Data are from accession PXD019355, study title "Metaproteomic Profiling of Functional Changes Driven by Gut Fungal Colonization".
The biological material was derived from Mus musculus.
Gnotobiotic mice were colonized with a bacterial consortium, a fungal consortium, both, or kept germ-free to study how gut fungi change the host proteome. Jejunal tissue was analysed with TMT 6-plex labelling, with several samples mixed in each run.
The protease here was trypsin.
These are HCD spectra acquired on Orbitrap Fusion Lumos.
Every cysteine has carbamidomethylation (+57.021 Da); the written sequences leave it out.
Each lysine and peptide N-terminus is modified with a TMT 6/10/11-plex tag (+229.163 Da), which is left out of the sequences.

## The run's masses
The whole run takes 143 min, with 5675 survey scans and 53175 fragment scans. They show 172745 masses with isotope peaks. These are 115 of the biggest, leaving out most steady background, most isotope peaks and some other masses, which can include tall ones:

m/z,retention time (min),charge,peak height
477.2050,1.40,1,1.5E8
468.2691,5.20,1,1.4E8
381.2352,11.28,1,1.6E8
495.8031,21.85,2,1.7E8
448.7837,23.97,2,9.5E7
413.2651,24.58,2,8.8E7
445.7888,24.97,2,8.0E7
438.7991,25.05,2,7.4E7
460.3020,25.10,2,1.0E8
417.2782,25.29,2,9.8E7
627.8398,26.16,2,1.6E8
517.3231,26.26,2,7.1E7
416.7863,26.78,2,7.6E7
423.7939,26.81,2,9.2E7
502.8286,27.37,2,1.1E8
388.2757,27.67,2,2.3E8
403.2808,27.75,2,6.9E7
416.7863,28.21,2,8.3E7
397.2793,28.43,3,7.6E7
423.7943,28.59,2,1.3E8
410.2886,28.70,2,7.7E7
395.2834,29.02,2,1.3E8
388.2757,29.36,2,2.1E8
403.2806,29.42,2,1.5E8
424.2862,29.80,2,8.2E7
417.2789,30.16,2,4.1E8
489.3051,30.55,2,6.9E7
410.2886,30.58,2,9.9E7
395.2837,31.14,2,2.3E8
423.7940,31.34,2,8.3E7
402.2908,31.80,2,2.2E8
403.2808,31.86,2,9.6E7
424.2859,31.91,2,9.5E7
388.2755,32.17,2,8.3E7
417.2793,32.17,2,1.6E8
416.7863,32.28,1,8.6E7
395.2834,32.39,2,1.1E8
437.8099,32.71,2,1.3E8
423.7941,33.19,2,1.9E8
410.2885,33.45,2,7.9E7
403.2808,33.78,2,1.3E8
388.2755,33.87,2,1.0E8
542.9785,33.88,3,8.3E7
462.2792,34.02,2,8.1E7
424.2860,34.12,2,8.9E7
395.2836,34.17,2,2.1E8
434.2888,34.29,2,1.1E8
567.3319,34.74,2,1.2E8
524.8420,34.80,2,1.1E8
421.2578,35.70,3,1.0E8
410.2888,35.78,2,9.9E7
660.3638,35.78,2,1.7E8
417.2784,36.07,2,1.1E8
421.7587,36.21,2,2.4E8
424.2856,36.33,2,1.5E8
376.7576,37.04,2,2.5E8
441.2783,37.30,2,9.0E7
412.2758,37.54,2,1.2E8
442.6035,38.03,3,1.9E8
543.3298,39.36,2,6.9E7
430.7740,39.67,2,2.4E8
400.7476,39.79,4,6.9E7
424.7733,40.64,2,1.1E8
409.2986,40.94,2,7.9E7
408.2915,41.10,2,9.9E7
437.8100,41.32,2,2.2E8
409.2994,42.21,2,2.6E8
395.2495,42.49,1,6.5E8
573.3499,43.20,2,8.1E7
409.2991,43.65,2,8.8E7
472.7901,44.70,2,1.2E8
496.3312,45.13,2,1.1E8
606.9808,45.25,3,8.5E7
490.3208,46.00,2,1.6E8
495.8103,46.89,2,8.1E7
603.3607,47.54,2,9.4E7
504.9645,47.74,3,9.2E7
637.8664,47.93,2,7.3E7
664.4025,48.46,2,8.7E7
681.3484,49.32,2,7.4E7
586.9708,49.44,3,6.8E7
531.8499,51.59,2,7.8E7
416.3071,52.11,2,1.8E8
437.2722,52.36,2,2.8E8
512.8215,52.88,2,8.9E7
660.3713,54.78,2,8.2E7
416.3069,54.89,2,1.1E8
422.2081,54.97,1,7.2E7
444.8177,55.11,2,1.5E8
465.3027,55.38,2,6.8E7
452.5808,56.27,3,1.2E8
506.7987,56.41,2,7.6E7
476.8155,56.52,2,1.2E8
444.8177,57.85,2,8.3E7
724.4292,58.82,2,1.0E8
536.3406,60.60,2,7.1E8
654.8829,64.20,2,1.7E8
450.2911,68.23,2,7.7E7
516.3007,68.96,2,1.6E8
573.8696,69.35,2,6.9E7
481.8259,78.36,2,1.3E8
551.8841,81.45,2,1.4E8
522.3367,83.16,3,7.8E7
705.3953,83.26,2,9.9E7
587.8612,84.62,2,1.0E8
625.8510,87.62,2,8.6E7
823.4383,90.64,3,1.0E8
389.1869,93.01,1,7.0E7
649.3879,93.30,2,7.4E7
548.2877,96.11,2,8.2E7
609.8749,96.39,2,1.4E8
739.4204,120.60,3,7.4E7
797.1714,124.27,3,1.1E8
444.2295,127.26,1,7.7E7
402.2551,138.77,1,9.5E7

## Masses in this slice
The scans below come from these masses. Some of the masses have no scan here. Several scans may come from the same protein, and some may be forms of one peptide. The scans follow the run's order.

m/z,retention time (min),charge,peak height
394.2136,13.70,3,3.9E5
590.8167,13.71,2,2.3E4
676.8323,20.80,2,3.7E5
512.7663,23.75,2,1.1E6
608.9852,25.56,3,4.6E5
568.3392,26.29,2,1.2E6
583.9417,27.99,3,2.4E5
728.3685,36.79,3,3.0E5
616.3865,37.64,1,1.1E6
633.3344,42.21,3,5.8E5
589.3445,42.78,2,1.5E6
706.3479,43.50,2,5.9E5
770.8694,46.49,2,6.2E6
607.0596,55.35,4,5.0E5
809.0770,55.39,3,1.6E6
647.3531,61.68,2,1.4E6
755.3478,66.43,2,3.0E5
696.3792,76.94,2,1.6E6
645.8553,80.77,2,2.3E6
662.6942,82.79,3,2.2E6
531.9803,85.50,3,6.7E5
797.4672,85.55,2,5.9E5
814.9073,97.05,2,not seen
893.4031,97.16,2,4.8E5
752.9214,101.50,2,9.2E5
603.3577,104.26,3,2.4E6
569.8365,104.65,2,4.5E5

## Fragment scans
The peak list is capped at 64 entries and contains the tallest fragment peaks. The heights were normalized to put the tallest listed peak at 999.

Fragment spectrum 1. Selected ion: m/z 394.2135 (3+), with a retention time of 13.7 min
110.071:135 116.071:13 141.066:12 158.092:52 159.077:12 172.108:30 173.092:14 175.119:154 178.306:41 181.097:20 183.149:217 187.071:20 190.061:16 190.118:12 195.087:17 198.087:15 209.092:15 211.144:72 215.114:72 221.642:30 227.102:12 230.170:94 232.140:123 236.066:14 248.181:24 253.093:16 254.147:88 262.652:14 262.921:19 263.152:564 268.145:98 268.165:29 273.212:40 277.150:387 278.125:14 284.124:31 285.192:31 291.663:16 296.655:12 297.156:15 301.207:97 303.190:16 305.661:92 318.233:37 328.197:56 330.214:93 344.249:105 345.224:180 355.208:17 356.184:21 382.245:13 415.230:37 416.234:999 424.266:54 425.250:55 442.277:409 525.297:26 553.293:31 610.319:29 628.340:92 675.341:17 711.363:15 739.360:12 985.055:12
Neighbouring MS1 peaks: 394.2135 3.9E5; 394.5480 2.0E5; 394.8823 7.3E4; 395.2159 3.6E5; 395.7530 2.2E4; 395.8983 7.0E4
Fragment annotation: y1 +R (175.119) | y2 +G (232.140) | y3 +I (345.224) | y4 +P (442.277) | y4²⁺ (221.642) | y6 +GE (628.340) | b1 +A (301.207) | b2 +D (416.234) | b3 +H (553.293) | b3²⁺ (277.150) | b4 +G (610.319) | b4²⁺ (305.661) | b5 +E (739.360) | y1-NH3 (158.092) | y2-NH3 (215.114) | y3-NH3 (328.197) | y4-H2O (424.266) | y4-NH3 (425.250) | b3-H2O²⁺ (268.145) | b4-H2O²⁺ (296.655) | a1 (273.212) | a3 (525.297) | a5 (711.363) | int(GE-CO) (159.077) | int(PI-CO) (183.149) | int(GE) (187.071) | int(HG) (195.087) | int(EP-H2O) (209.092) | int(PI) (211.144) | int(EP) (227.102) | int(DH) (253.093) | int(PIG) (268.165) | int(GEP) (284.124) | H immonium (110.071) | tag ion (230.170)
Candidates, best first:
1. ADHGEPIGR (high, 99%)
From: Heat shock protein HSP 90-beta (Hsp90ab1, P11499)

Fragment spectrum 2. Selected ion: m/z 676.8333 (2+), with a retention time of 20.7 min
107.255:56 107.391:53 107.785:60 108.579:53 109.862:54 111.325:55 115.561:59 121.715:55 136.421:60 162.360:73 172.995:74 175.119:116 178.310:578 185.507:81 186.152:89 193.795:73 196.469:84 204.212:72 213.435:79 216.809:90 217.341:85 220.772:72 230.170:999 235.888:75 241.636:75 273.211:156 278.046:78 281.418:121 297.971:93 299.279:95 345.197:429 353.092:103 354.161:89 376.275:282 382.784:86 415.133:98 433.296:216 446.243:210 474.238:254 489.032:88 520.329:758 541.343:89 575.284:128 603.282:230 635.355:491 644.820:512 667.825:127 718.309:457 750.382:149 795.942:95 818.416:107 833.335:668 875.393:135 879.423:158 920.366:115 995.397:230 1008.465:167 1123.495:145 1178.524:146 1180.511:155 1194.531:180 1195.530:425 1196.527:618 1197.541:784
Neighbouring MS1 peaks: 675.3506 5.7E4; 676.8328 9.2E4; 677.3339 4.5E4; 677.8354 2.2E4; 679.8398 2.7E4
Fragment annotation: y1 +K (376.275) | y2 +G (433.296) | y3 +S (520.329) | y4 +D (635.355) | y5 +D (750.382) | y6 +E (879.423) | y7 +E (1008.465) | b1 +D (345.197) | b2 +E (474.238) | b3 +E (603.282) | b4 +D (718.309) | b5 +D (833.335) | b6 +S (920.366) | a2 (446.243) | a3 (575.284) | prec-H2O²⁺ (667.825) | tag ion (230.170)
Candidates, best first:
1. DEEDDSGK (high, 99%)
From: Heat shock protein HSP 90-beta (Hsp90ab1, P11499)

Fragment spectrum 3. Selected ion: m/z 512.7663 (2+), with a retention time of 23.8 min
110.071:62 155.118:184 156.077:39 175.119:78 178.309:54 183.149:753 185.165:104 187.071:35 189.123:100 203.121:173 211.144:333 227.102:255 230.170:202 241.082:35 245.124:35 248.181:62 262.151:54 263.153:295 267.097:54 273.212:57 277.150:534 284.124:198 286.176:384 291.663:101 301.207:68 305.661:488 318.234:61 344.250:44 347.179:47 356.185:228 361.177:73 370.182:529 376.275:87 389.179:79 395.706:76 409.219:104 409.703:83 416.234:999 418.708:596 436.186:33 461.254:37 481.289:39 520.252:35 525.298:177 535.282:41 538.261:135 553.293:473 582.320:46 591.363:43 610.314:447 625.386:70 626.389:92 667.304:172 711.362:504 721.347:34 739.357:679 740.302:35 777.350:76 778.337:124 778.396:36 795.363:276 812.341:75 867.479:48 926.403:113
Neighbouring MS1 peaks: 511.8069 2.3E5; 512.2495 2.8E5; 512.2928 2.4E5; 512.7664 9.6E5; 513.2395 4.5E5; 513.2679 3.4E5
Against scan 1, this peptide measures about 156.10 Da lighter. Recurring here: that scan's b1, b2, b3, b4, b4²⁺ and b5. Moved by the same mass: that scan's y3 to 189.123 (y2 here), y4 to 286.176 (y3 here).
Fragment annotation: y2 +IG (189.123) | y3 +P (286.176) | b1 +A (301.207) | b2 +D (416.234) | b3 +H (553.293) | b4 +G (610.314) | b4²⁺ (305.661) | b5 +E (739.357) | b5²⁺ (370.182) | b6²⁺ +P (418.708) | b3-H2O (535.282) | b5-H2O (721.347) | b5-H2O²⁺ (361.177) | b6-H2O²⁺ (409.703) | a1 (273.212) | a3 (525.298) | a4 (582.320) | a5 (711.362) | int(PI-CO) (183.149) | int(GE) (187.071) | int(PI) (211.144) | int(EP) (227.102) | int(GEP) (284.124) | H immonium (110.071) | tag ion (230.170)
Candidates, best first:
1. ADHGEPIG (high, 98%)
From: Heat shock protein HSP 90-beta (Hsp90ab1, P11499)

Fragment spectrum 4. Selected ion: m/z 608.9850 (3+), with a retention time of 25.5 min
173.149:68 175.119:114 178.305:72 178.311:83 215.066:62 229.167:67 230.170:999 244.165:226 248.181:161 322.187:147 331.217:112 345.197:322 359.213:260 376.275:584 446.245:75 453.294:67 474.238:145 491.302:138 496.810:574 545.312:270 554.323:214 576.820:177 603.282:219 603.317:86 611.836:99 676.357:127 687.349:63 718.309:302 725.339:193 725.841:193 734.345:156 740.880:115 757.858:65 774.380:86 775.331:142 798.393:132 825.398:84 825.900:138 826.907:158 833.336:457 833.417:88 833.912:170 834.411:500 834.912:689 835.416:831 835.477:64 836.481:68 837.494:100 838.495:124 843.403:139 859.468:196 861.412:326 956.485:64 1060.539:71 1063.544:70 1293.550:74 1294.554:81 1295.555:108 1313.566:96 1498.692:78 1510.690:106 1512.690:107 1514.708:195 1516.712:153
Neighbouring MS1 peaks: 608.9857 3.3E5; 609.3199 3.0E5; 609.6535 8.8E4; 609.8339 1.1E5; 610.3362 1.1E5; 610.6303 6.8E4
Against scan 2, this peptide measures about 472.28 Da heavier. Shared peaks include that scan's b1, b2, b3, b4, b5 and y1.
Fragment annotation: y1 +K (376.275) | y2 +D (491.302) | y4²⁺ +GK (453.294) | y5²⁺ +S (496.810) | y6²⁺ +D (554.323) | y7²⁺ +D (611.836) | y8²⁺ +E (676.357) | y9²⁺ +E (740.880) | b1 +D (345.197) | b2 +E (474.238) | b3 +E (603.282) | b4 +D (718.309) | b5 +D (833.336) | b9²⁺ (725.339) | a2 (446.245) | tag ion (230.170) | b9²⁺ M+1 (725.841)
Candidates, best first:
1. DEEDDSGKDK (high, 99%)
From: Heat shock protein HSP 90-beta (Hsp90ab1, P11499)

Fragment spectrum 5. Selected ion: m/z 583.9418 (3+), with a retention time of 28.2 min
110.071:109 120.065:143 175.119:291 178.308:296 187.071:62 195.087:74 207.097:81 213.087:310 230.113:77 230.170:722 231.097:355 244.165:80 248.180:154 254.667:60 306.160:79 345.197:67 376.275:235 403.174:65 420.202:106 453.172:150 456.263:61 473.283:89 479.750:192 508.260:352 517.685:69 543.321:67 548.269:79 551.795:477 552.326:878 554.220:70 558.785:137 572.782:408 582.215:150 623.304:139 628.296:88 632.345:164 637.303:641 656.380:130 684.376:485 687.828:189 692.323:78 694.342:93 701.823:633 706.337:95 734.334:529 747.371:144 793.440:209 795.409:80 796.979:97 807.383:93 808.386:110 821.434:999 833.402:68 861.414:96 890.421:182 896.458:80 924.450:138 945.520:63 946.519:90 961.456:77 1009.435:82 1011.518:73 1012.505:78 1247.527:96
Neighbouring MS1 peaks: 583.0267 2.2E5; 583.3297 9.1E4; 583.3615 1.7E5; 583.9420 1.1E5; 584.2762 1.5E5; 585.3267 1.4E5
Fragment annotation: y1 +T (120.065) | b2 +PE (456.263) | b4 +EV (684.376) | b5 +H (821.434) | b6²⁺ +H (479.750) | b7²⁺ +G (508.260) | b8²⁺ +E (572.782) | b9²⁺ +E (637.303) | b10²⁺ +E (701.823) | y2-H2O (231.097) | b9-H2O²⁺ (628.296) | a4 (656.380) | a5 (793.440) | int(HGEE) (453.172) | H immonium (110.071) | tag ion (230.170)
Candidates, best first:
1. PEEVHHGEEEVET (high, 99%)
From: Heat shock protein HSP 90-beta (Hsp90ab1, P11499)

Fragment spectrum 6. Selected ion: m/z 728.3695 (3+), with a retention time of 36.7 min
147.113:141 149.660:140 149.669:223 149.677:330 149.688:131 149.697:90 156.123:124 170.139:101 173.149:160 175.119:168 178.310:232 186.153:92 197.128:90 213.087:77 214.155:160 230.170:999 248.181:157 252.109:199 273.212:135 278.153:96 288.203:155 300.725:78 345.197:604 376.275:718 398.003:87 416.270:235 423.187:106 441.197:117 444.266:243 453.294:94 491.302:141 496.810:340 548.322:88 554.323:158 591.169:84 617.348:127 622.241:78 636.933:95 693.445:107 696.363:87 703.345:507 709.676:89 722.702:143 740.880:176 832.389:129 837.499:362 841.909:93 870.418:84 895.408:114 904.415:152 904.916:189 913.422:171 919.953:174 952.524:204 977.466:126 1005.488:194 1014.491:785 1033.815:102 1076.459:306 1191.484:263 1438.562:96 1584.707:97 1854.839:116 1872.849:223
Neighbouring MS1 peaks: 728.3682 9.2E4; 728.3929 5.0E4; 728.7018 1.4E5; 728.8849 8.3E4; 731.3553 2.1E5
Compared with scan 4, this peptide measures about 358.15 Da heavier. Shared peaks include scan 4's b1, y1, y2, y4²⁺, y5²⁺, y6²⁺ and y9²⁺. Shifted by that mass, divided by the ion's charge: that scan's b2 to 832.389 (b6 here), b4 to 1076.459 (b8 here), b5 to 1191.484 (b9 here), b9²⁺ to 904.415 (b13²⁺ here).
Fragment annotation: y1 +K (376.275) | y2 +D (491.302) | y4²⁺ +GK (453.294) | y5²⁺ +S (496.810) | y6²⁺ +D (554.323) | y9²⁺ +EED (740.880) | y11²⁺ +SD (841.909) | y12²⁺ +G (870.418) | y13²⁺ +V (919.953) | b1 +D (345.197) | b2 +V (444.266) | b5 +GSD (703.345) | b6 +E (832.389) | b8 +ED (1076.459) | b9 +D (1191.484) | b13²⁺ (904.415) | b13-H2O²⁺ (895.408) | a2 (416.270) | int(DSGK) (617.348) | tag ion (230.170) | b13²⁺ M+1 (904.916)
Candidates, best first:
1. DVGSDEEDDSGKDK (high, 99%)
From: Heat shock protein HSP 90-beta (Hsp90ab1, P11499)

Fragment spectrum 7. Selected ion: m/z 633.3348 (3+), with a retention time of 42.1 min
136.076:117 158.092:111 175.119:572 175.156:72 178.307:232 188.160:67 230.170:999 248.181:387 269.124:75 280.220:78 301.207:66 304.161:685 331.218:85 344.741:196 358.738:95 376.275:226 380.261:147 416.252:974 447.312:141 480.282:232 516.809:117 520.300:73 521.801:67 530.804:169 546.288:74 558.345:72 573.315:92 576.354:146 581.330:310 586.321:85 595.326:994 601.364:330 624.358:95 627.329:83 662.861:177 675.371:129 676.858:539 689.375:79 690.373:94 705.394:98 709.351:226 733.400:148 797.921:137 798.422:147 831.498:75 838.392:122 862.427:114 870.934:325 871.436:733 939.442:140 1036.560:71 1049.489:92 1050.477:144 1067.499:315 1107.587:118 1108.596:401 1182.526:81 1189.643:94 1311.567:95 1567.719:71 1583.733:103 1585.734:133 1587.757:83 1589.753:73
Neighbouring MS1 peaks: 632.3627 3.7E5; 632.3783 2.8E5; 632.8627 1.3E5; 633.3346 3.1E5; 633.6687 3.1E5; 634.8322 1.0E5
Fragment annotation: y1 +R (175.119) | y2 +E (304.161) | y4 +LE (546.288) | y5 +Y (709.351) | y6 +E (838.392) | y7 +T (939.442) | y8 +Q (1067.499) | y9 +D (1182.526) | y10 +E (1311.567) | b2²⁺ +KE (358.738) | b3 +D (831.498) | b3²⁺ (416.252) | b4²⁺ +Q (480.282) | b5²⁺ +T (530.804) | b6 +E (1189.643) | b6²⁺ (595.326) | b7²⁺ +Y (676.858) | b8²⁺ +L (733.400) | b9²⁺ +E (797.921) | y1-NH3 (158.092) | y8-H2O (1049.489) | y8-NH3 (1050.477) | b5-H2O²⁺ (521.801) | b6-H2O²⁺ (586.321) | prec-H2O³⁺ (627.329) | Y immonium (136.076) | tag ion (230.170) | b9²⁺ M+1 (798.422)
Candidates, best first:
1. KEDQTEYLEER (high, 99%)
From: Heat shock protein HSP 90-beta (Hsp90ab1, P11499) (or a close relative)

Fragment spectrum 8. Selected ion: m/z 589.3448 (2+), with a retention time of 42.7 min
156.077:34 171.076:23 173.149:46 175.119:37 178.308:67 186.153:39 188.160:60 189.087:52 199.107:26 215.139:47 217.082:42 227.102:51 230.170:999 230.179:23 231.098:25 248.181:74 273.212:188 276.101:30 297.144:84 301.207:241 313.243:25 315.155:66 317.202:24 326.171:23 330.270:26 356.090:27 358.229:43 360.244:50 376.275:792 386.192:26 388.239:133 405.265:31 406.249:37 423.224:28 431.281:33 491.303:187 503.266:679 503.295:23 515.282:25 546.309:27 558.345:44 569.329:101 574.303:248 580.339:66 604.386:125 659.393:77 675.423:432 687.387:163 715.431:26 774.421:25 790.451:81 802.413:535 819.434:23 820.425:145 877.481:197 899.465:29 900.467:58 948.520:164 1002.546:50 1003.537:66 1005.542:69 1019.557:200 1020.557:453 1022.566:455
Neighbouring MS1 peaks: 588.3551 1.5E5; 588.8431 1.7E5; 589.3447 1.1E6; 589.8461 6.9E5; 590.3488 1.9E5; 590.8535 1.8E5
Fragment annotation: y1 +K (376.275) | y2 +D (491.303) | y3 +L (604.386) | y4 +A (675.423) | y5 +D (790.451) | y6 +S (877.481) | b1 +A (301.207) | b2 +S (388.239) | b3 +D (503.266) | b4 +A (574.303) | b5 +L (687.387) | b6 +D (802.413) | a1 (273.212) | a2 (360.244) | a4 (546.309) | a5 (659.393) | a6 (774.421) | prec-H2O²⁺ (580.339) | tag ion (230.170)
Candidates, best first:
1. ASDALDK (high, 99%)
From: Heat shock protein HSP 90-beta (Hsp90ab1, P11499) (or a close relative)

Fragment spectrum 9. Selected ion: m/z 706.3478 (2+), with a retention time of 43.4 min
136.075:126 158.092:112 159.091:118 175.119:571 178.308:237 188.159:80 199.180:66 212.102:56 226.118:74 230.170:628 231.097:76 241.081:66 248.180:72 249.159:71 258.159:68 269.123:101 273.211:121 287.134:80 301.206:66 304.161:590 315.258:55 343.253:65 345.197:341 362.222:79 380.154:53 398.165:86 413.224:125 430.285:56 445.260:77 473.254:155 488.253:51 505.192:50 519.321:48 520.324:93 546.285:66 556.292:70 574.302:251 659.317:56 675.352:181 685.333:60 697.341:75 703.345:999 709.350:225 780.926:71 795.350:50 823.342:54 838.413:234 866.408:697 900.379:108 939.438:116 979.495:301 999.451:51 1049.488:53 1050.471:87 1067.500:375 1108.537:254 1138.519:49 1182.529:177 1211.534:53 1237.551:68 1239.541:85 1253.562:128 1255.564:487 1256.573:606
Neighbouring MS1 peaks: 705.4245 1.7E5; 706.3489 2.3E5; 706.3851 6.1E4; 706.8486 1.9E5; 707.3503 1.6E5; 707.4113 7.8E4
Relative to scan 7, the neutral mass is about 486.30 Da lighter. Shared peaks include that scan's y1, y2, y4, y5, y7 and y8. Moved by the same mass: scan 7's b3 to 345.197 (b1 here), b6 to 703.345 (b4 here).
Fragment annotation: y1 +R (175.119) | y2 +E (304.161) | y4 +LE (546.285) | y5 +Y (709.350) | y7 +TE (939.438) | y8 +Q (1067.500) | b1 +D (345.197) | b2 +Q (473.254) | b3 +T (574.302) | b4 +E (703.345) | b5 +Y (866.408) | b6 +L (979.495) | b7 +E (1108.537) | y1-NH3 (158.092) | y2-NH3 (287.134) | y8-H2O (1049.488) | y8-NH3 (1050.471) | b3-H2O (556.292) | b4-H2O (685.333) | a2 (445.260) | a4 (675.352) | a5 (838.413) | prec-H2O²⁺ (697.341) | int(TE) (231.097) | Y immonium (136.075) | tag ion (230.170)
Candidates, best first:
1. DQTEYLEER (high, 99%)
From: Heat shock protein HSP 90-beta (Hsp90ab1, P11499) (or a close relative)

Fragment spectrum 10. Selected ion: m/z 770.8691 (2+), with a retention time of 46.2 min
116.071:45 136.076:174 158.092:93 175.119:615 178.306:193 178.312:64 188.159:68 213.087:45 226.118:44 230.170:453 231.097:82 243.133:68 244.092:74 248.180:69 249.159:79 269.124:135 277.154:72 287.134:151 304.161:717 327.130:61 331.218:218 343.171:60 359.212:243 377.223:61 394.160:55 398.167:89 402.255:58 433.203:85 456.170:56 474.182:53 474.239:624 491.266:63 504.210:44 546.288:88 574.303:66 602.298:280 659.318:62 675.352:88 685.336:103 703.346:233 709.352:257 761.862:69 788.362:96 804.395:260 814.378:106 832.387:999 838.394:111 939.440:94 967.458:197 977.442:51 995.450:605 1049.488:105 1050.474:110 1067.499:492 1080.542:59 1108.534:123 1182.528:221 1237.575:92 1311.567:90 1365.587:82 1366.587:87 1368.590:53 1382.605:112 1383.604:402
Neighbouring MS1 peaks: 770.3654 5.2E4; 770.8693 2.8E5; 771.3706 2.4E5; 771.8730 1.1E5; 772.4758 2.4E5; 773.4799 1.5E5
Relative to scan 9, the neutral mass is about 129.04 Da heavier. Shared peaks include scan 9's y1, y2, y4, y5, y7 and y8. Moved by the same mass: scan 9's b1 to 474.239 (b2 here), b2 to 602.298 (b3 here), b3 to 703.346 (b4 here), b4 to 832.387 (b5 here), b5 to 995.450 (b6 here).
Fragment annotation: y1 +R (175.119) | y2 +E (304.161) | y3 +E (433.203) | y4 +L (546.288) | y5 +Y (709.352) | y6 +E (838.394) | y7 +T (939.440) | y8 +Q (1067.499) | y9 +D (1182.528) | b1 +E (359.212) | b2 +D (474.239) | b3 +Q (602.298) | b4 +T (703.346) | b5 +E (832.387) | b6 +Y (995.450) | b7 +L (1108.534) | b8 +E (1237.575) | y1-NH3 (158.092) | y2-NH3 (287.134) | y8-H2O (1049.488) | y8-NH3 (1050.474) | b4-H2O (685.336) | b5-H2O (814.378) | b6-H2O (977.442) | a1 (331.218) | a3 (574.303) | a4 (675.352) | a5 (804.395) | a6 (967.458) | a7 (1080.542) | prec-H2O²⁺ (761.862) | int(TE-H2O) (213.087) | int(TE) (231.097) | int(LE) (243.133) | int(DQ) (244.092) | int(YL-CO) (249.159) | int(YL) (277.154) | int(TEY) (394.160) | int(DQTE) (474.182) | Y immonium (136.076) | tag ion (230.170)
Candidates, best first:
1. EDQTEYLEER (high, 99%)
From: Heat shock protein HSP 90-beta (Hsp90ab1, P11499) (or a close relative)

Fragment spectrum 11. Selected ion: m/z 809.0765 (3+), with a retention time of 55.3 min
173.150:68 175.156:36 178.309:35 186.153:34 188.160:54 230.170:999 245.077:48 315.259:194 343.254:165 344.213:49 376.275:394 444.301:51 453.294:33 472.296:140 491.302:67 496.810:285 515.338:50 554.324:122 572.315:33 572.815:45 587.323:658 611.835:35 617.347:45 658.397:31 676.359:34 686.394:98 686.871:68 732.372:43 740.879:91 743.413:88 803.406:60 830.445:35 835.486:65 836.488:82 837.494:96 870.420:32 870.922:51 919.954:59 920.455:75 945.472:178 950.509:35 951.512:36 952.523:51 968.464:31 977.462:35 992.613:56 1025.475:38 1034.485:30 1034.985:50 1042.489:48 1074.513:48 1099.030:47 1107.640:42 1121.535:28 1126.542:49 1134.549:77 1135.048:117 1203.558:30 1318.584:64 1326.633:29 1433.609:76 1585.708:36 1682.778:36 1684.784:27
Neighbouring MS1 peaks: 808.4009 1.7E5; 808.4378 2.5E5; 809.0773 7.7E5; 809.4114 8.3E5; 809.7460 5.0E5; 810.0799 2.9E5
Relative to scan 6, this peptide measures about 242.12 Da heavier. The peaks in common include that scan's y1, y2, y4²⁺, y5²⁺, y6²⁺, y9²⁺, y12²⁺ and y13²⁺. Shifted by that mass: scan 6's b1 to 587.323 (b3 here), b2 to 686.394 (b4 here), b5 to 945.472 (b7 here), b6 to 1074.513 (b8 here), b8 to 1318.584 (b10 here).
Fragment annotation: y1 +K (376.275) | y2 +D (491.302) | y4²⁺ +GK (453.294) | y5 +S (992.613) | y5²⁺ (496.810) | y6 +D (1107.640) | y6²⁺ (554.324) | y7²⁺ +D (611.835) | y8²⁺ +E (676.359) | y9²⁺ +E (740.879) | y12²⁺ +GSD (870.420) | y13²⁺ +V (919.954) | y14²⁺ +D (977.462) | b1 +I (343.254) | b2 +E (472.296) | b3 +D (587.323) | b4 +V (686.394) | b5 +G (743.413) | b6 +S (830.445) | b7 +D (945.472) | b8 +E (1074.513) | b9 +E (1203.558) | b10 +D (1318.584) | b11 +D (1433.609) | b15²⁺ (1025.475) | y9-NH3²⁺ (732.372) | y14-H2O²⁺ (968.464) | a1 (315.259) | a2 (444.301) | a4 (658.397) | prec-NH3³⁺ (803.406) | int(ED) (245.077) | int(DSGK) (617.347) | tag ion (230.170) | y12²⁺ M+1 (870.922) | y13²⁺ M+1 (920.455)
Candidates, best first:
1. IEDVGSDEEDDSGKDK (high, 99%)
From: Heat shock protein HSP 90-beta (Hsp90ab1, P11499)

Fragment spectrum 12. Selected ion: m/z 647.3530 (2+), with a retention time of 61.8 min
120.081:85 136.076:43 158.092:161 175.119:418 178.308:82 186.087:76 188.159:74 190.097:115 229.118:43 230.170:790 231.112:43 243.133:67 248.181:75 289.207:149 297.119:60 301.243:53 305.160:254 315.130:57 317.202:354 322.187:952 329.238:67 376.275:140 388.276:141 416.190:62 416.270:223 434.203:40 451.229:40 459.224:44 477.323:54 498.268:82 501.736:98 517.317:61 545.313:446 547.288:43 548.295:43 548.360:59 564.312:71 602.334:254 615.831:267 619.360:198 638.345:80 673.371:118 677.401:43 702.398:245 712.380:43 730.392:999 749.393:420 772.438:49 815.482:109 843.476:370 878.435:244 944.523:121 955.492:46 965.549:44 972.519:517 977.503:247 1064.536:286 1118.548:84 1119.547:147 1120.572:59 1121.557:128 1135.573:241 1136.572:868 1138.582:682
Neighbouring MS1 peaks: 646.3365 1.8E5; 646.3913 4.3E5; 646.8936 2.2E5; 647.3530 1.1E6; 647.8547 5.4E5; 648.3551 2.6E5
Fragment annotation: y1 +R (175.119) | y2 +F (322.187) | y3 +E (451.229) | y4 +L (564.312) | y6 +GQ (749.393) | y7 +E (878.435) | y8 +V (977.503) | b1 +S (317.202) | b2 +V (416.270) | b3 +E (545.313) | b4 +G (602.334) | b5 +Q (730.392) | b6 +L (843.476) | b7 +E (972.519) | y1-NH3 (158.092) | y2-NH3 (305.160) | y3-NH3 (434.203) | y4-NH3 (547.288) | b5-H2O (712.380) | b7-NH3 (955.492) | a1 (289.207) | a2 (388.276) | a3 (517.317) | a5 (702.398) | a6 (815.482) | a7 (944.523) | prec-H2O²⁺ (638.345) | int(GQ) (186.087) | int(VE) (229.118) | int(LE) (243.133) | int(EGQ-H2O) (297.119) | int(EGQ) (315.130) | F immonium (120.081) | tag ion (230.170)
Candidates, best first:
1. SVEGQLEFR (high, 99%)
From: Heat shock protein HSP 90-beta (Hsp90ab1, P11499) (or a close relative)

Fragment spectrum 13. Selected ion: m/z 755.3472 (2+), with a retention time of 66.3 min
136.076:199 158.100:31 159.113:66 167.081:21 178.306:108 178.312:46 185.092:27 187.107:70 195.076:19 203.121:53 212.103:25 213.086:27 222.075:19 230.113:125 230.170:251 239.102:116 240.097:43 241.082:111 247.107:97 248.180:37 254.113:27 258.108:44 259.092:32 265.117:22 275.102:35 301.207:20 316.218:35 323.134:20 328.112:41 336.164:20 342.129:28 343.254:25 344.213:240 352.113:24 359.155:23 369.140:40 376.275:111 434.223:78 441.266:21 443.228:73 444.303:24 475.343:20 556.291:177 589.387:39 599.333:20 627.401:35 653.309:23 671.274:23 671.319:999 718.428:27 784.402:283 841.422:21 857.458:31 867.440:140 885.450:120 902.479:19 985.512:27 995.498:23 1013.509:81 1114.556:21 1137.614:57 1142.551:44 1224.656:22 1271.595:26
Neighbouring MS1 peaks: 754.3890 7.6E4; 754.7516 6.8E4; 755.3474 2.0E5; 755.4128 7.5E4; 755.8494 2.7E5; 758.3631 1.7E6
Fragment annotation: y2 +YG (239.102) | b1 +N (344.213) | b2 +P (441.266) | b3 +D (556.291) | b4 +D (671.319) | b5 +I (784.402) | b6 +T (885.450) | b7 +Q (1013.509) | b8 +E (1142.551) | b9 +E (1271.595) | b4-H2O (653.309) | b6-H2O (867.440) | b7-H2O (995.498) | a1 (316.218) | a6 (857.458) | a7 (985.512) | a8 (1114.556) | int(PD-CO) (185.092) | int(TQ-H2O) (212.103) | int(PD) (213.086) | int(TQ) (230.113) | int(QE-H2O) (240.097) | int(EE-H2O) (241.082) | int(QE) (258.108) | int(EE) (259.092) | int(PDD) (328.112) | int(TQE) (359.155) | Y immonium (136.076) | tag ion (230.170)
Candidates, best first:
1. NPDDITQEEYG (high, 99%)
From: Heat shock protein HSP 90-beta (Hsp90ab1, P11499)

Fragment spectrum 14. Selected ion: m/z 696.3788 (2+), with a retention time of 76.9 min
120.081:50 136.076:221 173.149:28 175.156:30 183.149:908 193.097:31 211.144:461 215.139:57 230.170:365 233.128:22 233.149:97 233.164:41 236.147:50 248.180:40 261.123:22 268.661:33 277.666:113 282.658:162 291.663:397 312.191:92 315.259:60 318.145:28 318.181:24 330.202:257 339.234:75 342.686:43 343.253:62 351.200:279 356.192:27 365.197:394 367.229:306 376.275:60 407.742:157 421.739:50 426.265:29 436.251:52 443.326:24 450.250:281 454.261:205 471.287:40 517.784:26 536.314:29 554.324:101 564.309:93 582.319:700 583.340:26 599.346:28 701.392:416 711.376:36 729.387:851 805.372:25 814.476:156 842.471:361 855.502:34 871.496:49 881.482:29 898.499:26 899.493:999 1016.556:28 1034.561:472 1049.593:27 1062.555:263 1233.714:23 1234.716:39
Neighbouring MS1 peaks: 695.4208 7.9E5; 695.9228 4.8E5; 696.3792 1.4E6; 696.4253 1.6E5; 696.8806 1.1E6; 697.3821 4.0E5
Fragment annotation: y2 +IT (233.149) | y3 +P (330.202) | b1 +H (367.229) | b2 +S (454.261) | b3 +Q (582.319) | b4 +F (729.387) | b5 +I (842.471) | b5²⁺ (421.739) | b6 +G (899.493) | b6²⁺ (450.250) | b7 +Y (1062.555) | y2-H2O (215.139) | y3-H2O (312.191) | b2-H2O (436.251) | b3-H2O (564.309) | b4-H2O (711.376) | b6-H2O (881.482) | a1 (339.234) | a2 (426.265) | a3 (554.324) | a4 (701.392) | a5 (814.476) | a6 (871.496) | a7 (1034.561) | int(PI-CO) (183.149) | int(PI) (211.144) | int(YP-CO) (233.128) | int(YP) (261.123) | int(GYP) (318.145) | int(FIG) (318.181) | F immonium (120.081) | Y immonium (136.076) | tag ion (230.170)
Candidates, best first:
1. HSQFIGYPIT (high, 99%)
From: Heat shock protein HSP 90-beta (Hsp90ab1, P11499) (or a close relative)

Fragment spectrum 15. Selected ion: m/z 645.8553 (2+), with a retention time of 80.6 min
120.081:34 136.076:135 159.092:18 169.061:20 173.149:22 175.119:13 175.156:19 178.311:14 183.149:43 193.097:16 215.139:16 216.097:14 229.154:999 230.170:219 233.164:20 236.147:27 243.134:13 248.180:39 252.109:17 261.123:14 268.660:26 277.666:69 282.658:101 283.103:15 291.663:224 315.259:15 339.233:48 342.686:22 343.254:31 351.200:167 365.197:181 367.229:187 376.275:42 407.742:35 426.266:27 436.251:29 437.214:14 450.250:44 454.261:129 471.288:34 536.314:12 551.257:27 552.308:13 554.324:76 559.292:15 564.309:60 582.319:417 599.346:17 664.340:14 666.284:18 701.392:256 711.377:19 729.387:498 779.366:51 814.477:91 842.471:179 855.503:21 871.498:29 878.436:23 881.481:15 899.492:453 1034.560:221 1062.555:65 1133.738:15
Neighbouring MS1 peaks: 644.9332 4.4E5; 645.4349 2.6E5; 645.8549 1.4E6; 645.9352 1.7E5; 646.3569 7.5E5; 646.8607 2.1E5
Relative to scan 14, the neutral mass is about 101.05 Da lighter. The peaks in common include that scan's b1, b2, b3, b4, b5, b6, b6²⁺ and b7. Moved by the same mass: scan 14's y3 to 229.154 (y2 here).
Fragment annotation: y2 +PI (229.154) | b1 +H (367.229) | b2 +S (454.261) | b3 +Q (582.319) | b4 +F (729.387) | b4²⁺ (365.197) | b5 +I (842.471) | b6 +G (899.492) | b6²⁺ (450.250) | b7 +Y (1062.555) | b2-H2O (436.251) | b3-H2O (564.309) | b4-H2O (711.377) | b6-H2O (881.481) | a1 (339.233) | a2 (426.266) | a3 (554.324) | a4 (701.392) | a5 (814.477) | a6 (871.498) | a7 (1034.560) | int(SQ) (216.097) | int(YP) (261.123) | F immonium (120.081) | Y immonium (136.076) | tag ion (230.170)
Candidates, best first:
1. HSQFIGYPI (high, 99%)
From: Heat shock protein HSP 90-beta (Hsp90ab1, P11499) (or a close relative)

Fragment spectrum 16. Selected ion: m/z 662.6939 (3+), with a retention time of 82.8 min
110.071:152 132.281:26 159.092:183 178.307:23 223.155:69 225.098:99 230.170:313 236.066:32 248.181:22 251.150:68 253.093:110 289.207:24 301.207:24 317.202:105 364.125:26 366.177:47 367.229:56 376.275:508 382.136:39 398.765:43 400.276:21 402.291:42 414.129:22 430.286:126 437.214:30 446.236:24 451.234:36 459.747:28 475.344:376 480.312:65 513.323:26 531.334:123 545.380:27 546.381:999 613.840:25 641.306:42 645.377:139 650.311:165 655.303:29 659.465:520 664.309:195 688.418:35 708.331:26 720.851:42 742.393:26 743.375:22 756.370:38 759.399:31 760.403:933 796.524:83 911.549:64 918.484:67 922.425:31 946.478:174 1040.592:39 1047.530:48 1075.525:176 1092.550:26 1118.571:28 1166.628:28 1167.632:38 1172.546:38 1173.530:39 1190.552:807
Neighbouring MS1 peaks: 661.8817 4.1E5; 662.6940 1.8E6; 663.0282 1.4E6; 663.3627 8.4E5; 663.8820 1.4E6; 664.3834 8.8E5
Fragment annotation: y1 +K (376.275) | y2 +V (475.344) | y3 +A (546.381) | y4 +L (659.465) | y5 +H (796.524) | y5²⁺ (398.765) | y6 +D (911.549) | y7 +E (1040.592) | y8²⁺ +W (613.840) | b1 +S (317.202) | b2 +L (430.286) | b3 +T (531.334) | b4 +N (645.377) | b5 +D (760.403) | b6 +W (946.478) | b7 +E (1075.525) | b8 +D (1190.552) | b9²⁺ +H (664.309) | b10²⁺ +L (720.851) | b11²⁺ +A (756.370) | b3-H2O (513.323) | b5-H2O (742.393) | b5-NH3 (743.375) | b8-H2O (1172.546) | b8-NH3 (1173.530) | b9-H2O²⁺ (655.303) | a1 (289.207) | a2 (402.291) | a6 (918.484) | a7 (1047.530) | int(HL-CO) (223.155) | int(DH-CO) (225.098) | int(HL) (251.150) | int(DH) (253.093) | int(EDH-H2O) (364.125) | int(DHL) (366.177) | int(EDH) (382.136) | int(DHLA) (437.214) | H immonium (110.071) | W immonium (159.092) | tag ion (230.170)
Candidates, best first:
1. SLTNDWEDHLAVK (high, 99%)
From: Heat shock protein HSP 90-beta (Hsp90ab1, P11499)

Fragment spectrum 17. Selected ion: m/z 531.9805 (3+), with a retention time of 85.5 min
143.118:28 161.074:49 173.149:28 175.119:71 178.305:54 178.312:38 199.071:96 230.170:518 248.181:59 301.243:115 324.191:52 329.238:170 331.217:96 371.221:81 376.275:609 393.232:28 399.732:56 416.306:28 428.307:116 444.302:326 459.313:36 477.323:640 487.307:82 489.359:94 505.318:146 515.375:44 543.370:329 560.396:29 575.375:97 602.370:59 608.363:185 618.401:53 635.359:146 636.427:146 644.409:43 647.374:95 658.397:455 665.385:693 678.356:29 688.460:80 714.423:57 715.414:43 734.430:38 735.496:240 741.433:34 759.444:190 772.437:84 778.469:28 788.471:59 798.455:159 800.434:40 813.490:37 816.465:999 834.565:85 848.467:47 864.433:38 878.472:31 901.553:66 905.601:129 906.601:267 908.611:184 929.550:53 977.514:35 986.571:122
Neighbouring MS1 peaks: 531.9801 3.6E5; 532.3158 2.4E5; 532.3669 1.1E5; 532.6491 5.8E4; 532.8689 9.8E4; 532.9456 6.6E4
Fragment annotation: y1 +K (376.275) | y2 +T (477.323) | y3 +M (608.363) | y4 +G (665.385) | y5 +I (778.469) | b1 +T (331.217) | b2 +I (444.302) | b3 +V (543.370) | b4 +D (658.397) | b5 +T (759.444) | b6 +G (816.465) | b7 +I (929.550) | b8 +G (986.571) | y2-H2O (459.313) | y4-H2O (647.374) | y4-H2O²⁺ (324.191) | b5-H2O (741.433) | b6-H2O (798.455) | a2 (416.306) | a3 (515.375) | a6 (788.471) | a7 (901.553) | tag ion (230.170)
Candidates, best first:
1. TIVDTGIGMTK (low, 50%)
2. TLVDTGIGMTK (low, 50%)
I/L variants: identical fragment masses.
From: Heat shock protein HSP 90-beta (Hsp90ab1, P11499) (or a close relative)

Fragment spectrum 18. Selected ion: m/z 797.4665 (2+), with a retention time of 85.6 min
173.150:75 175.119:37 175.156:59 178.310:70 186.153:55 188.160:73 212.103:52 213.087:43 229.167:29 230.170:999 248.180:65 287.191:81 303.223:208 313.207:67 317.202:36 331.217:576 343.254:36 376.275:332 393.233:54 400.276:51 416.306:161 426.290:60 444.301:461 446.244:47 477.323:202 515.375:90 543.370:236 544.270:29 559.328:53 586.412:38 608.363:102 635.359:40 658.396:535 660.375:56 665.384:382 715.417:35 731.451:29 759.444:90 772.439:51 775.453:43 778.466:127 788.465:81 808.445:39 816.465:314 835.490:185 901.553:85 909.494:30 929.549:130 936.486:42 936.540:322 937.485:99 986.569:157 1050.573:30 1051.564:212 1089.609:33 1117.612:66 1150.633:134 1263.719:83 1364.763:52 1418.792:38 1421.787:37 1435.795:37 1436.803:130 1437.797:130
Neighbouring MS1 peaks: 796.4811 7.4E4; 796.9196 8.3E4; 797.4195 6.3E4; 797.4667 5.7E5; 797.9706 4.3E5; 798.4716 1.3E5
Fragment annotation: y1 +K (376.275) | y2 +T (477.323) | y3 +M (608.363) | y4 +G (665.384) | y5 +I (778.466) | y6 +G (835.490) | y7 +T (936.540) | y8 +D (1051.564) | y9 +V (1150.633) | y10 +I (1263.719) | b1 +T (331.217) | b2 +I (444.301) | b3 +V (543.370) | b4 +D (658.396) | b5 +T (759.444) | b6 +G (816.465) | b7 +I (929.549) | b8 +G (986.569) | b9 +M (1117.612) | b2-H2O (426.290) | a1 (303.223) | a2 (416.306) | a3 (515.375) | a5 (731.451) | a7 (901.553) | a9 (1089.609) | prec-H2O²⁺ (788.465) | tag ion (230.170)
Candidates, best first:
1. TIVDTGIGMTK (low, 50%)
2. TLVDTGIGMTK (low, 50%)
I/L variants: identical fragment masses.
From: Heat shock protein HSP 90-beta (Hsp90ab1, P11499) (or a close relative)

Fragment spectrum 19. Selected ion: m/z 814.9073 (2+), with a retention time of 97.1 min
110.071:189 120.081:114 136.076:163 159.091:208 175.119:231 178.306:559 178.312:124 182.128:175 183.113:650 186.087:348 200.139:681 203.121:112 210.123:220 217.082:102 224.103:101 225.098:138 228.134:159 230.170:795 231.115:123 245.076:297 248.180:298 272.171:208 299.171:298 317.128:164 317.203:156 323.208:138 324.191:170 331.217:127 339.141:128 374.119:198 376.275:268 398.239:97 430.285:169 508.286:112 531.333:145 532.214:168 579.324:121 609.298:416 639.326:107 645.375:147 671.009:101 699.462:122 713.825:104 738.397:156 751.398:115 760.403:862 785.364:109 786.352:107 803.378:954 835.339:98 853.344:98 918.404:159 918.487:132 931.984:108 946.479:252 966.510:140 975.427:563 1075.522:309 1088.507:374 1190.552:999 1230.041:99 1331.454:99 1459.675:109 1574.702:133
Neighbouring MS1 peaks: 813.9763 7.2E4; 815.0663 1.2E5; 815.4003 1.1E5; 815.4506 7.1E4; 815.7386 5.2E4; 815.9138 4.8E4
Against scan 16, the neutral mass is about 357.26 Da lighter. Recurring here: that scan's b1, b2, b3, b4, b5, b6, b7 and b8.
Fragment annotation: b1 +S (317.203) | b2 +L (430.285) | b3 +T (531.333) | b4 +N (645.375) | b5 +D (760.403) | b6 +W (946.479) | b7 +E (1075.522) | b8 +D (1190.552) | a6 (918.487) | H immonium (110.071) | W immonium (159.091) | tag ion (230.170)
Candidates, best first:
1. SLTNDWEDHLAV (high, 99%)
From: Heat shock protein HSP 90-beta (Hsp90ab1, P11499)

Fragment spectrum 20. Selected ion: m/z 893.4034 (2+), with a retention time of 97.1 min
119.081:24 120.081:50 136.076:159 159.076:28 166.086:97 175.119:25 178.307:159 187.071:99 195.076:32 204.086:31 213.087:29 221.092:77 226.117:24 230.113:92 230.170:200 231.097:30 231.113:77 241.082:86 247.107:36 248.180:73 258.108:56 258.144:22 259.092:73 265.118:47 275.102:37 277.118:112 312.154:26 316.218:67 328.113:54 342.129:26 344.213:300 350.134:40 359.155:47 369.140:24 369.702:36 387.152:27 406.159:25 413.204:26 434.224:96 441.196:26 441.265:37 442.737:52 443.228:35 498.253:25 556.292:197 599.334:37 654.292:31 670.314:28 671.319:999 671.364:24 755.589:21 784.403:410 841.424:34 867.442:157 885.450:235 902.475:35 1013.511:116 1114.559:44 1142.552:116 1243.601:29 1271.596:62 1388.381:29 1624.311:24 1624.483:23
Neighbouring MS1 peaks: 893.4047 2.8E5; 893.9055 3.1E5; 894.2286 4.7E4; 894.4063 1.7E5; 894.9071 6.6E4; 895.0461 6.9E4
Against scan 13, the neutral mass is about 276.11 Da heavier. Shared peaks include that scan's b2, b3, b4, b5, b6, b7, b8 and b9.
Fragment annotation: y1 +F (166.086) | b1 +N (344.213) | b2 +P (441.265) | b3 +D (556.292) | b4 +D (671.319) | b5 +I (784.403) | b6 +T (885.450) | b7 +Q (1013.511) | b8 +E (1142.552) | b9 +E (1271.596) | y2-H2O (277.118) | b4-NH3 (654.292) | b6-H2O (867.442) | a1 (316.218) | a8 (1114.559) | a9 (1243.601) | int(GE-CO) (159.076) | int(GE) (187.071) | int(PD) (213.087) | int(YG) (221.092) | int(TQ) (230.113) | int(EE-CO) (231.097) | int(EE-H2O) (241.082) | int(QE) (258.108) | int(EE) (259.092) | int(PDD) (328.113) | int(EYG) (350.134) | int(TQE) (359.155) | int(QEE-H2O) (369.140) | int(QEE) (387.152) | int(PDDI) (441.196) | F immonium (120.081) | Y immonium (136.076) | tag ion (230.170)
Candidates, best first:
1. NPDDITQEEYGEF (high, 99%)
From: Heat shock protein HSP 90-beta (Hsp90ab1, P11499)

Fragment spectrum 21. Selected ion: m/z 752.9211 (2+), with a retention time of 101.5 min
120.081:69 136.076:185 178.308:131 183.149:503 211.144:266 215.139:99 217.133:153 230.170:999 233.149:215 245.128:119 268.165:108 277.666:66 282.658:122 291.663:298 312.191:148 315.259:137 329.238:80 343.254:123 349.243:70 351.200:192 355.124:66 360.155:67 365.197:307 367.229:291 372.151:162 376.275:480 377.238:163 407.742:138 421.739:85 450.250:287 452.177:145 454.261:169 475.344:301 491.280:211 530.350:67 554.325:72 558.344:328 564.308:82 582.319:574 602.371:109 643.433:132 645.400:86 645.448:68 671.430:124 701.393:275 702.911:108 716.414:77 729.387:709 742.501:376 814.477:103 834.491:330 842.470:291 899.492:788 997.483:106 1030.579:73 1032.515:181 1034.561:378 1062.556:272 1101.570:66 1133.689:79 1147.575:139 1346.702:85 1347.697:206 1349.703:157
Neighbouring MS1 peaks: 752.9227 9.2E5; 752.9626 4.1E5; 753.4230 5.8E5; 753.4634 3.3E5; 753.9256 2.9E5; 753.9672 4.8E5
Against scan 14, the neutral mass is about 113.08 Da heavier. Shared peaks include scan 14's b2, b3, b4, b5, b5²⁺, b6, b6²⁺ and b7.
Fragment annotation: y2 +TL (233.149) | b1 +H (367.229) | b2 +S (454.261) | b3 +Q (582.319) | b4 +F (729.387) | b5 +I (842.470) | b5²⁺ (421.739) | b6 +G (899.492) | b6²⁺ (450.250) | b7 +Y (1062.556) | y2-H2O (215.139) | y9-NH3 (1034.561) | b3-H2O (564.308) | a3 (554.325) | a4 (701.393) | a5 (814.477) | int(PIT) (312.191) | F immonium (120.081) | Y immonium (136.076) | tag ion (230.170)
Candidates, best first:
1. HSQFIGYPITL (high, 99%)
From: Heat shock protein HSP 90-beta (Hsp90ab1, P11499) (or a close relative)

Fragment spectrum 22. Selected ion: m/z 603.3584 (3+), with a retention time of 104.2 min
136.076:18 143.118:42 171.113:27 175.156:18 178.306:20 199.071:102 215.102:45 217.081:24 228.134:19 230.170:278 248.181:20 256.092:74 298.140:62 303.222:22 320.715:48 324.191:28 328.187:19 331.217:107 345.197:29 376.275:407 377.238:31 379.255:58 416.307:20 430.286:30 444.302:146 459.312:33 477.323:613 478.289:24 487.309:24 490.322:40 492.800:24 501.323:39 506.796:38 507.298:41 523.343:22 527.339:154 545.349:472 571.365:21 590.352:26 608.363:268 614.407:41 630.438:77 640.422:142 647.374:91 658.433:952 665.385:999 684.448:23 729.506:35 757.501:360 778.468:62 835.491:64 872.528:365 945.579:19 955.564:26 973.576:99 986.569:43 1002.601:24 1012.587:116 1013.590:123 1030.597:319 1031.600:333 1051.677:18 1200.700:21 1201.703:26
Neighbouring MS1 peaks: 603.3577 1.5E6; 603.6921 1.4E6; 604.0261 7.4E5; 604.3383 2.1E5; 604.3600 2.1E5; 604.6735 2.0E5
Fragment annotation: y1 +K (376.275) | y2 +T (477.323) | y3 +M (608.363) | y4 +G (665.385) | y5 +I (778.468) | y6 +G (835.491) | b1 +T (331.217) | b2 +L (444.302) | b3 +T (545.349) | b4 +I (658.433) | b5 +V (757.501) | b6 +D (872.528) | b7 +T (973.576) | b8 +G (1030.597) | b10 +IG (1200.700) | y2-H2O (459.312) | y3-H2O (590.352) | y4-H2O (647.374) | y4-H2O²⁺ (324.191) | b3-H2O (527.339) | b4-H2O (640.422) | b7-H2O (955.564) | b8-H2O (1012.587) | a1 (303.222) | a2 (416.307) | a4 (630.438) | a5 (729.506) | a7 (945.579) | a8 (1002.601) | int(GI-CO) (143.118) | int(GI) (171.113) | int(DT-H2O) (199.071) | int(VD) (215.102) | int(DT) (217.081) | int(GIG) (228.134) | int(IVD) (328.187) | tag ion (230.170) | b8-H2O M+1 (1013.590) | b8 M+1 (1031.600) | b10 M+1 (1201.703)
Candidates, best first:
1. TLTIVDTGIGMTK (low, 50%)
2. TLTLVDTGIGMTK (low, 50%)
I/L variants: identical fragment masses.
From: Heat shock protein HSP 90-beta (Hsp90ab1, P11499) (or a close relative)

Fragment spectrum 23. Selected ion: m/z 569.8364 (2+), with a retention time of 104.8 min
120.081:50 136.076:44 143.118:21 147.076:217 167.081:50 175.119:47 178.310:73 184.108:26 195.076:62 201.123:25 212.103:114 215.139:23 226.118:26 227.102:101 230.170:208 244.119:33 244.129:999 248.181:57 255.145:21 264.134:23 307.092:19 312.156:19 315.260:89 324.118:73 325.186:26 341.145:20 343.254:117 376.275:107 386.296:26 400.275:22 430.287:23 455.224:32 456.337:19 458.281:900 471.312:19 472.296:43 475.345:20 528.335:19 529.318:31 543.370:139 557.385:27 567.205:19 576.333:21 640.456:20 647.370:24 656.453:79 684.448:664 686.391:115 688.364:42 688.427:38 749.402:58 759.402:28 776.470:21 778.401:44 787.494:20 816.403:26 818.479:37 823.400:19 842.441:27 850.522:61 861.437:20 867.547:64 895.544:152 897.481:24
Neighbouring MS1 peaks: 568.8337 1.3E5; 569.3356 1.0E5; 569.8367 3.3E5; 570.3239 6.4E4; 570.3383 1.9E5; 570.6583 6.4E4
Fragment annotation: y1 +Q (147.076) | y2 +P (244.129) | y4 +PN (455.224) | b1 +I (343.254) | b2 +D (458.281) | b4 +II (684.448) | b6 +PN (895.544) | y2-H2O (226.118) | y2-NH3 (227.102) | y3-NH3 (341.145) | y7-H2O (778.401) | a1 (315.260) | a2 (430.287) | a3 (543.370) | a4 (656.453) | a6 (867.547) | int(PN-CO) (184.108) | int(PN) (212.103) | int(IPN) (325.186) | tag ion (230.170)
Candidates, best first:
1. IDIIPNPQ (fairly high, 95%)
From: Heat shock protein HSP 90-beta (Hsp90ab1, P11499)

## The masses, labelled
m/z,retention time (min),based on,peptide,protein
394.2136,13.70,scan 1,ADHGEPIGR,Hsp90ab1
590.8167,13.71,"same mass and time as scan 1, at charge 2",ADHGEPIGR,Hsp90ab1
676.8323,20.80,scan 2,DEEDDSGK,Hsp90ab1
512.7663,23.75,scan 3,ADHGEPIG,Hsp90ab1
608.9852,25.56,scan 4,DEEDDSGKDK,Hsp90ab1
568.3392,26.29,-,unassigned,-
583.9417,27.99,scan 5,PEEVHHGEEEVET,Hsp90ab1
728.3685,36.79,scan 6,DVGSDEEDDSGKDK,Hsp90ab1
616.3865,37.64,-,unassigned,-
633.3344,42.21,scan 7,KEDQTEYLEER,Hsp90ab1 (or a close relative)
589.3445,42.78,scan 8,ASDALDK,Hsp90ab1 (or a close relative)
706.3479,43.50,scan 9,DQTEYLEER,Hsp90ab1 (or a close relative)
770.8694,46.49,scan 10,EDQTEYLEER,Hsp90ab1 (or a close relative)
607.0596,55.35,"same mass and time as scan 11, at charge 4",IEDVGSDEEDDSGKDK,Hsp90ab1
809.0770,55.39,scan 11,IEDVGSDEEDDSGKDK,Hsp90ab1
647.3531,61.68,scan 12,SVEGQLEFR,Hsp90ab1 (or a close relative)
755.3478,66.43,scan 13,NPDDITQEEYG,Hsp90ab1
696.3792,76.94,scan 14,HSQFIGYPIT,Hsp90ab1 (or a close relative)
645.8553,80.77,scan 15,HSQFIGYPI,Hsp90ab1 (or a close relative)
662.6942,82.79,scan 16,SLTNDWEDHLAVK,Hsp90ab1
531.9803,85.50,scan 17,TIVDTGIGMTK (I or L uncertain),Hsp90ab1 (or a close relative)
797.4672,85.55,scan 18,TIVDTGIGMTK (I or L uncertain),Hsp90ab1 (or a close relative)
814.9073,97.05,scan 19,SLTNDWEDHLAV,Hsp90ab1
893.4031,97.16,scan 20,NPDDITQEEYGEF,Hsp90ab1
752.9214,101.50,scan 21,HSQFIGYPITL,Hsp90ab1 (or a close relative)
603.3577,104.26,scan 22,TLTIVDTGIGMTK (I or L uncertain),Hsp90ab1 (or a close relative)
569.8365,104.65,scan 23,IDIIPNPQ,Hsp90ab1

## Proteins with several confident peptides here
- Scans 1, 2, 3, 4, 5, 6, 7, 8, 9, 10, 11, 12, 13, 14, 15, 16, 17, 18, 19, 20, 21, 22 and 23: 22 peptides of Heat shock protein HSP 90-beta (Hsp90ab1, P11499). These scans cover residues 2-14, 47-53, 73-80, 83-95, 169-177, 186-196, 205-215, 250-265, 292-304, 307-319 and 322-330 of its 724 residues. 10 of the peptides could also come from a close relative.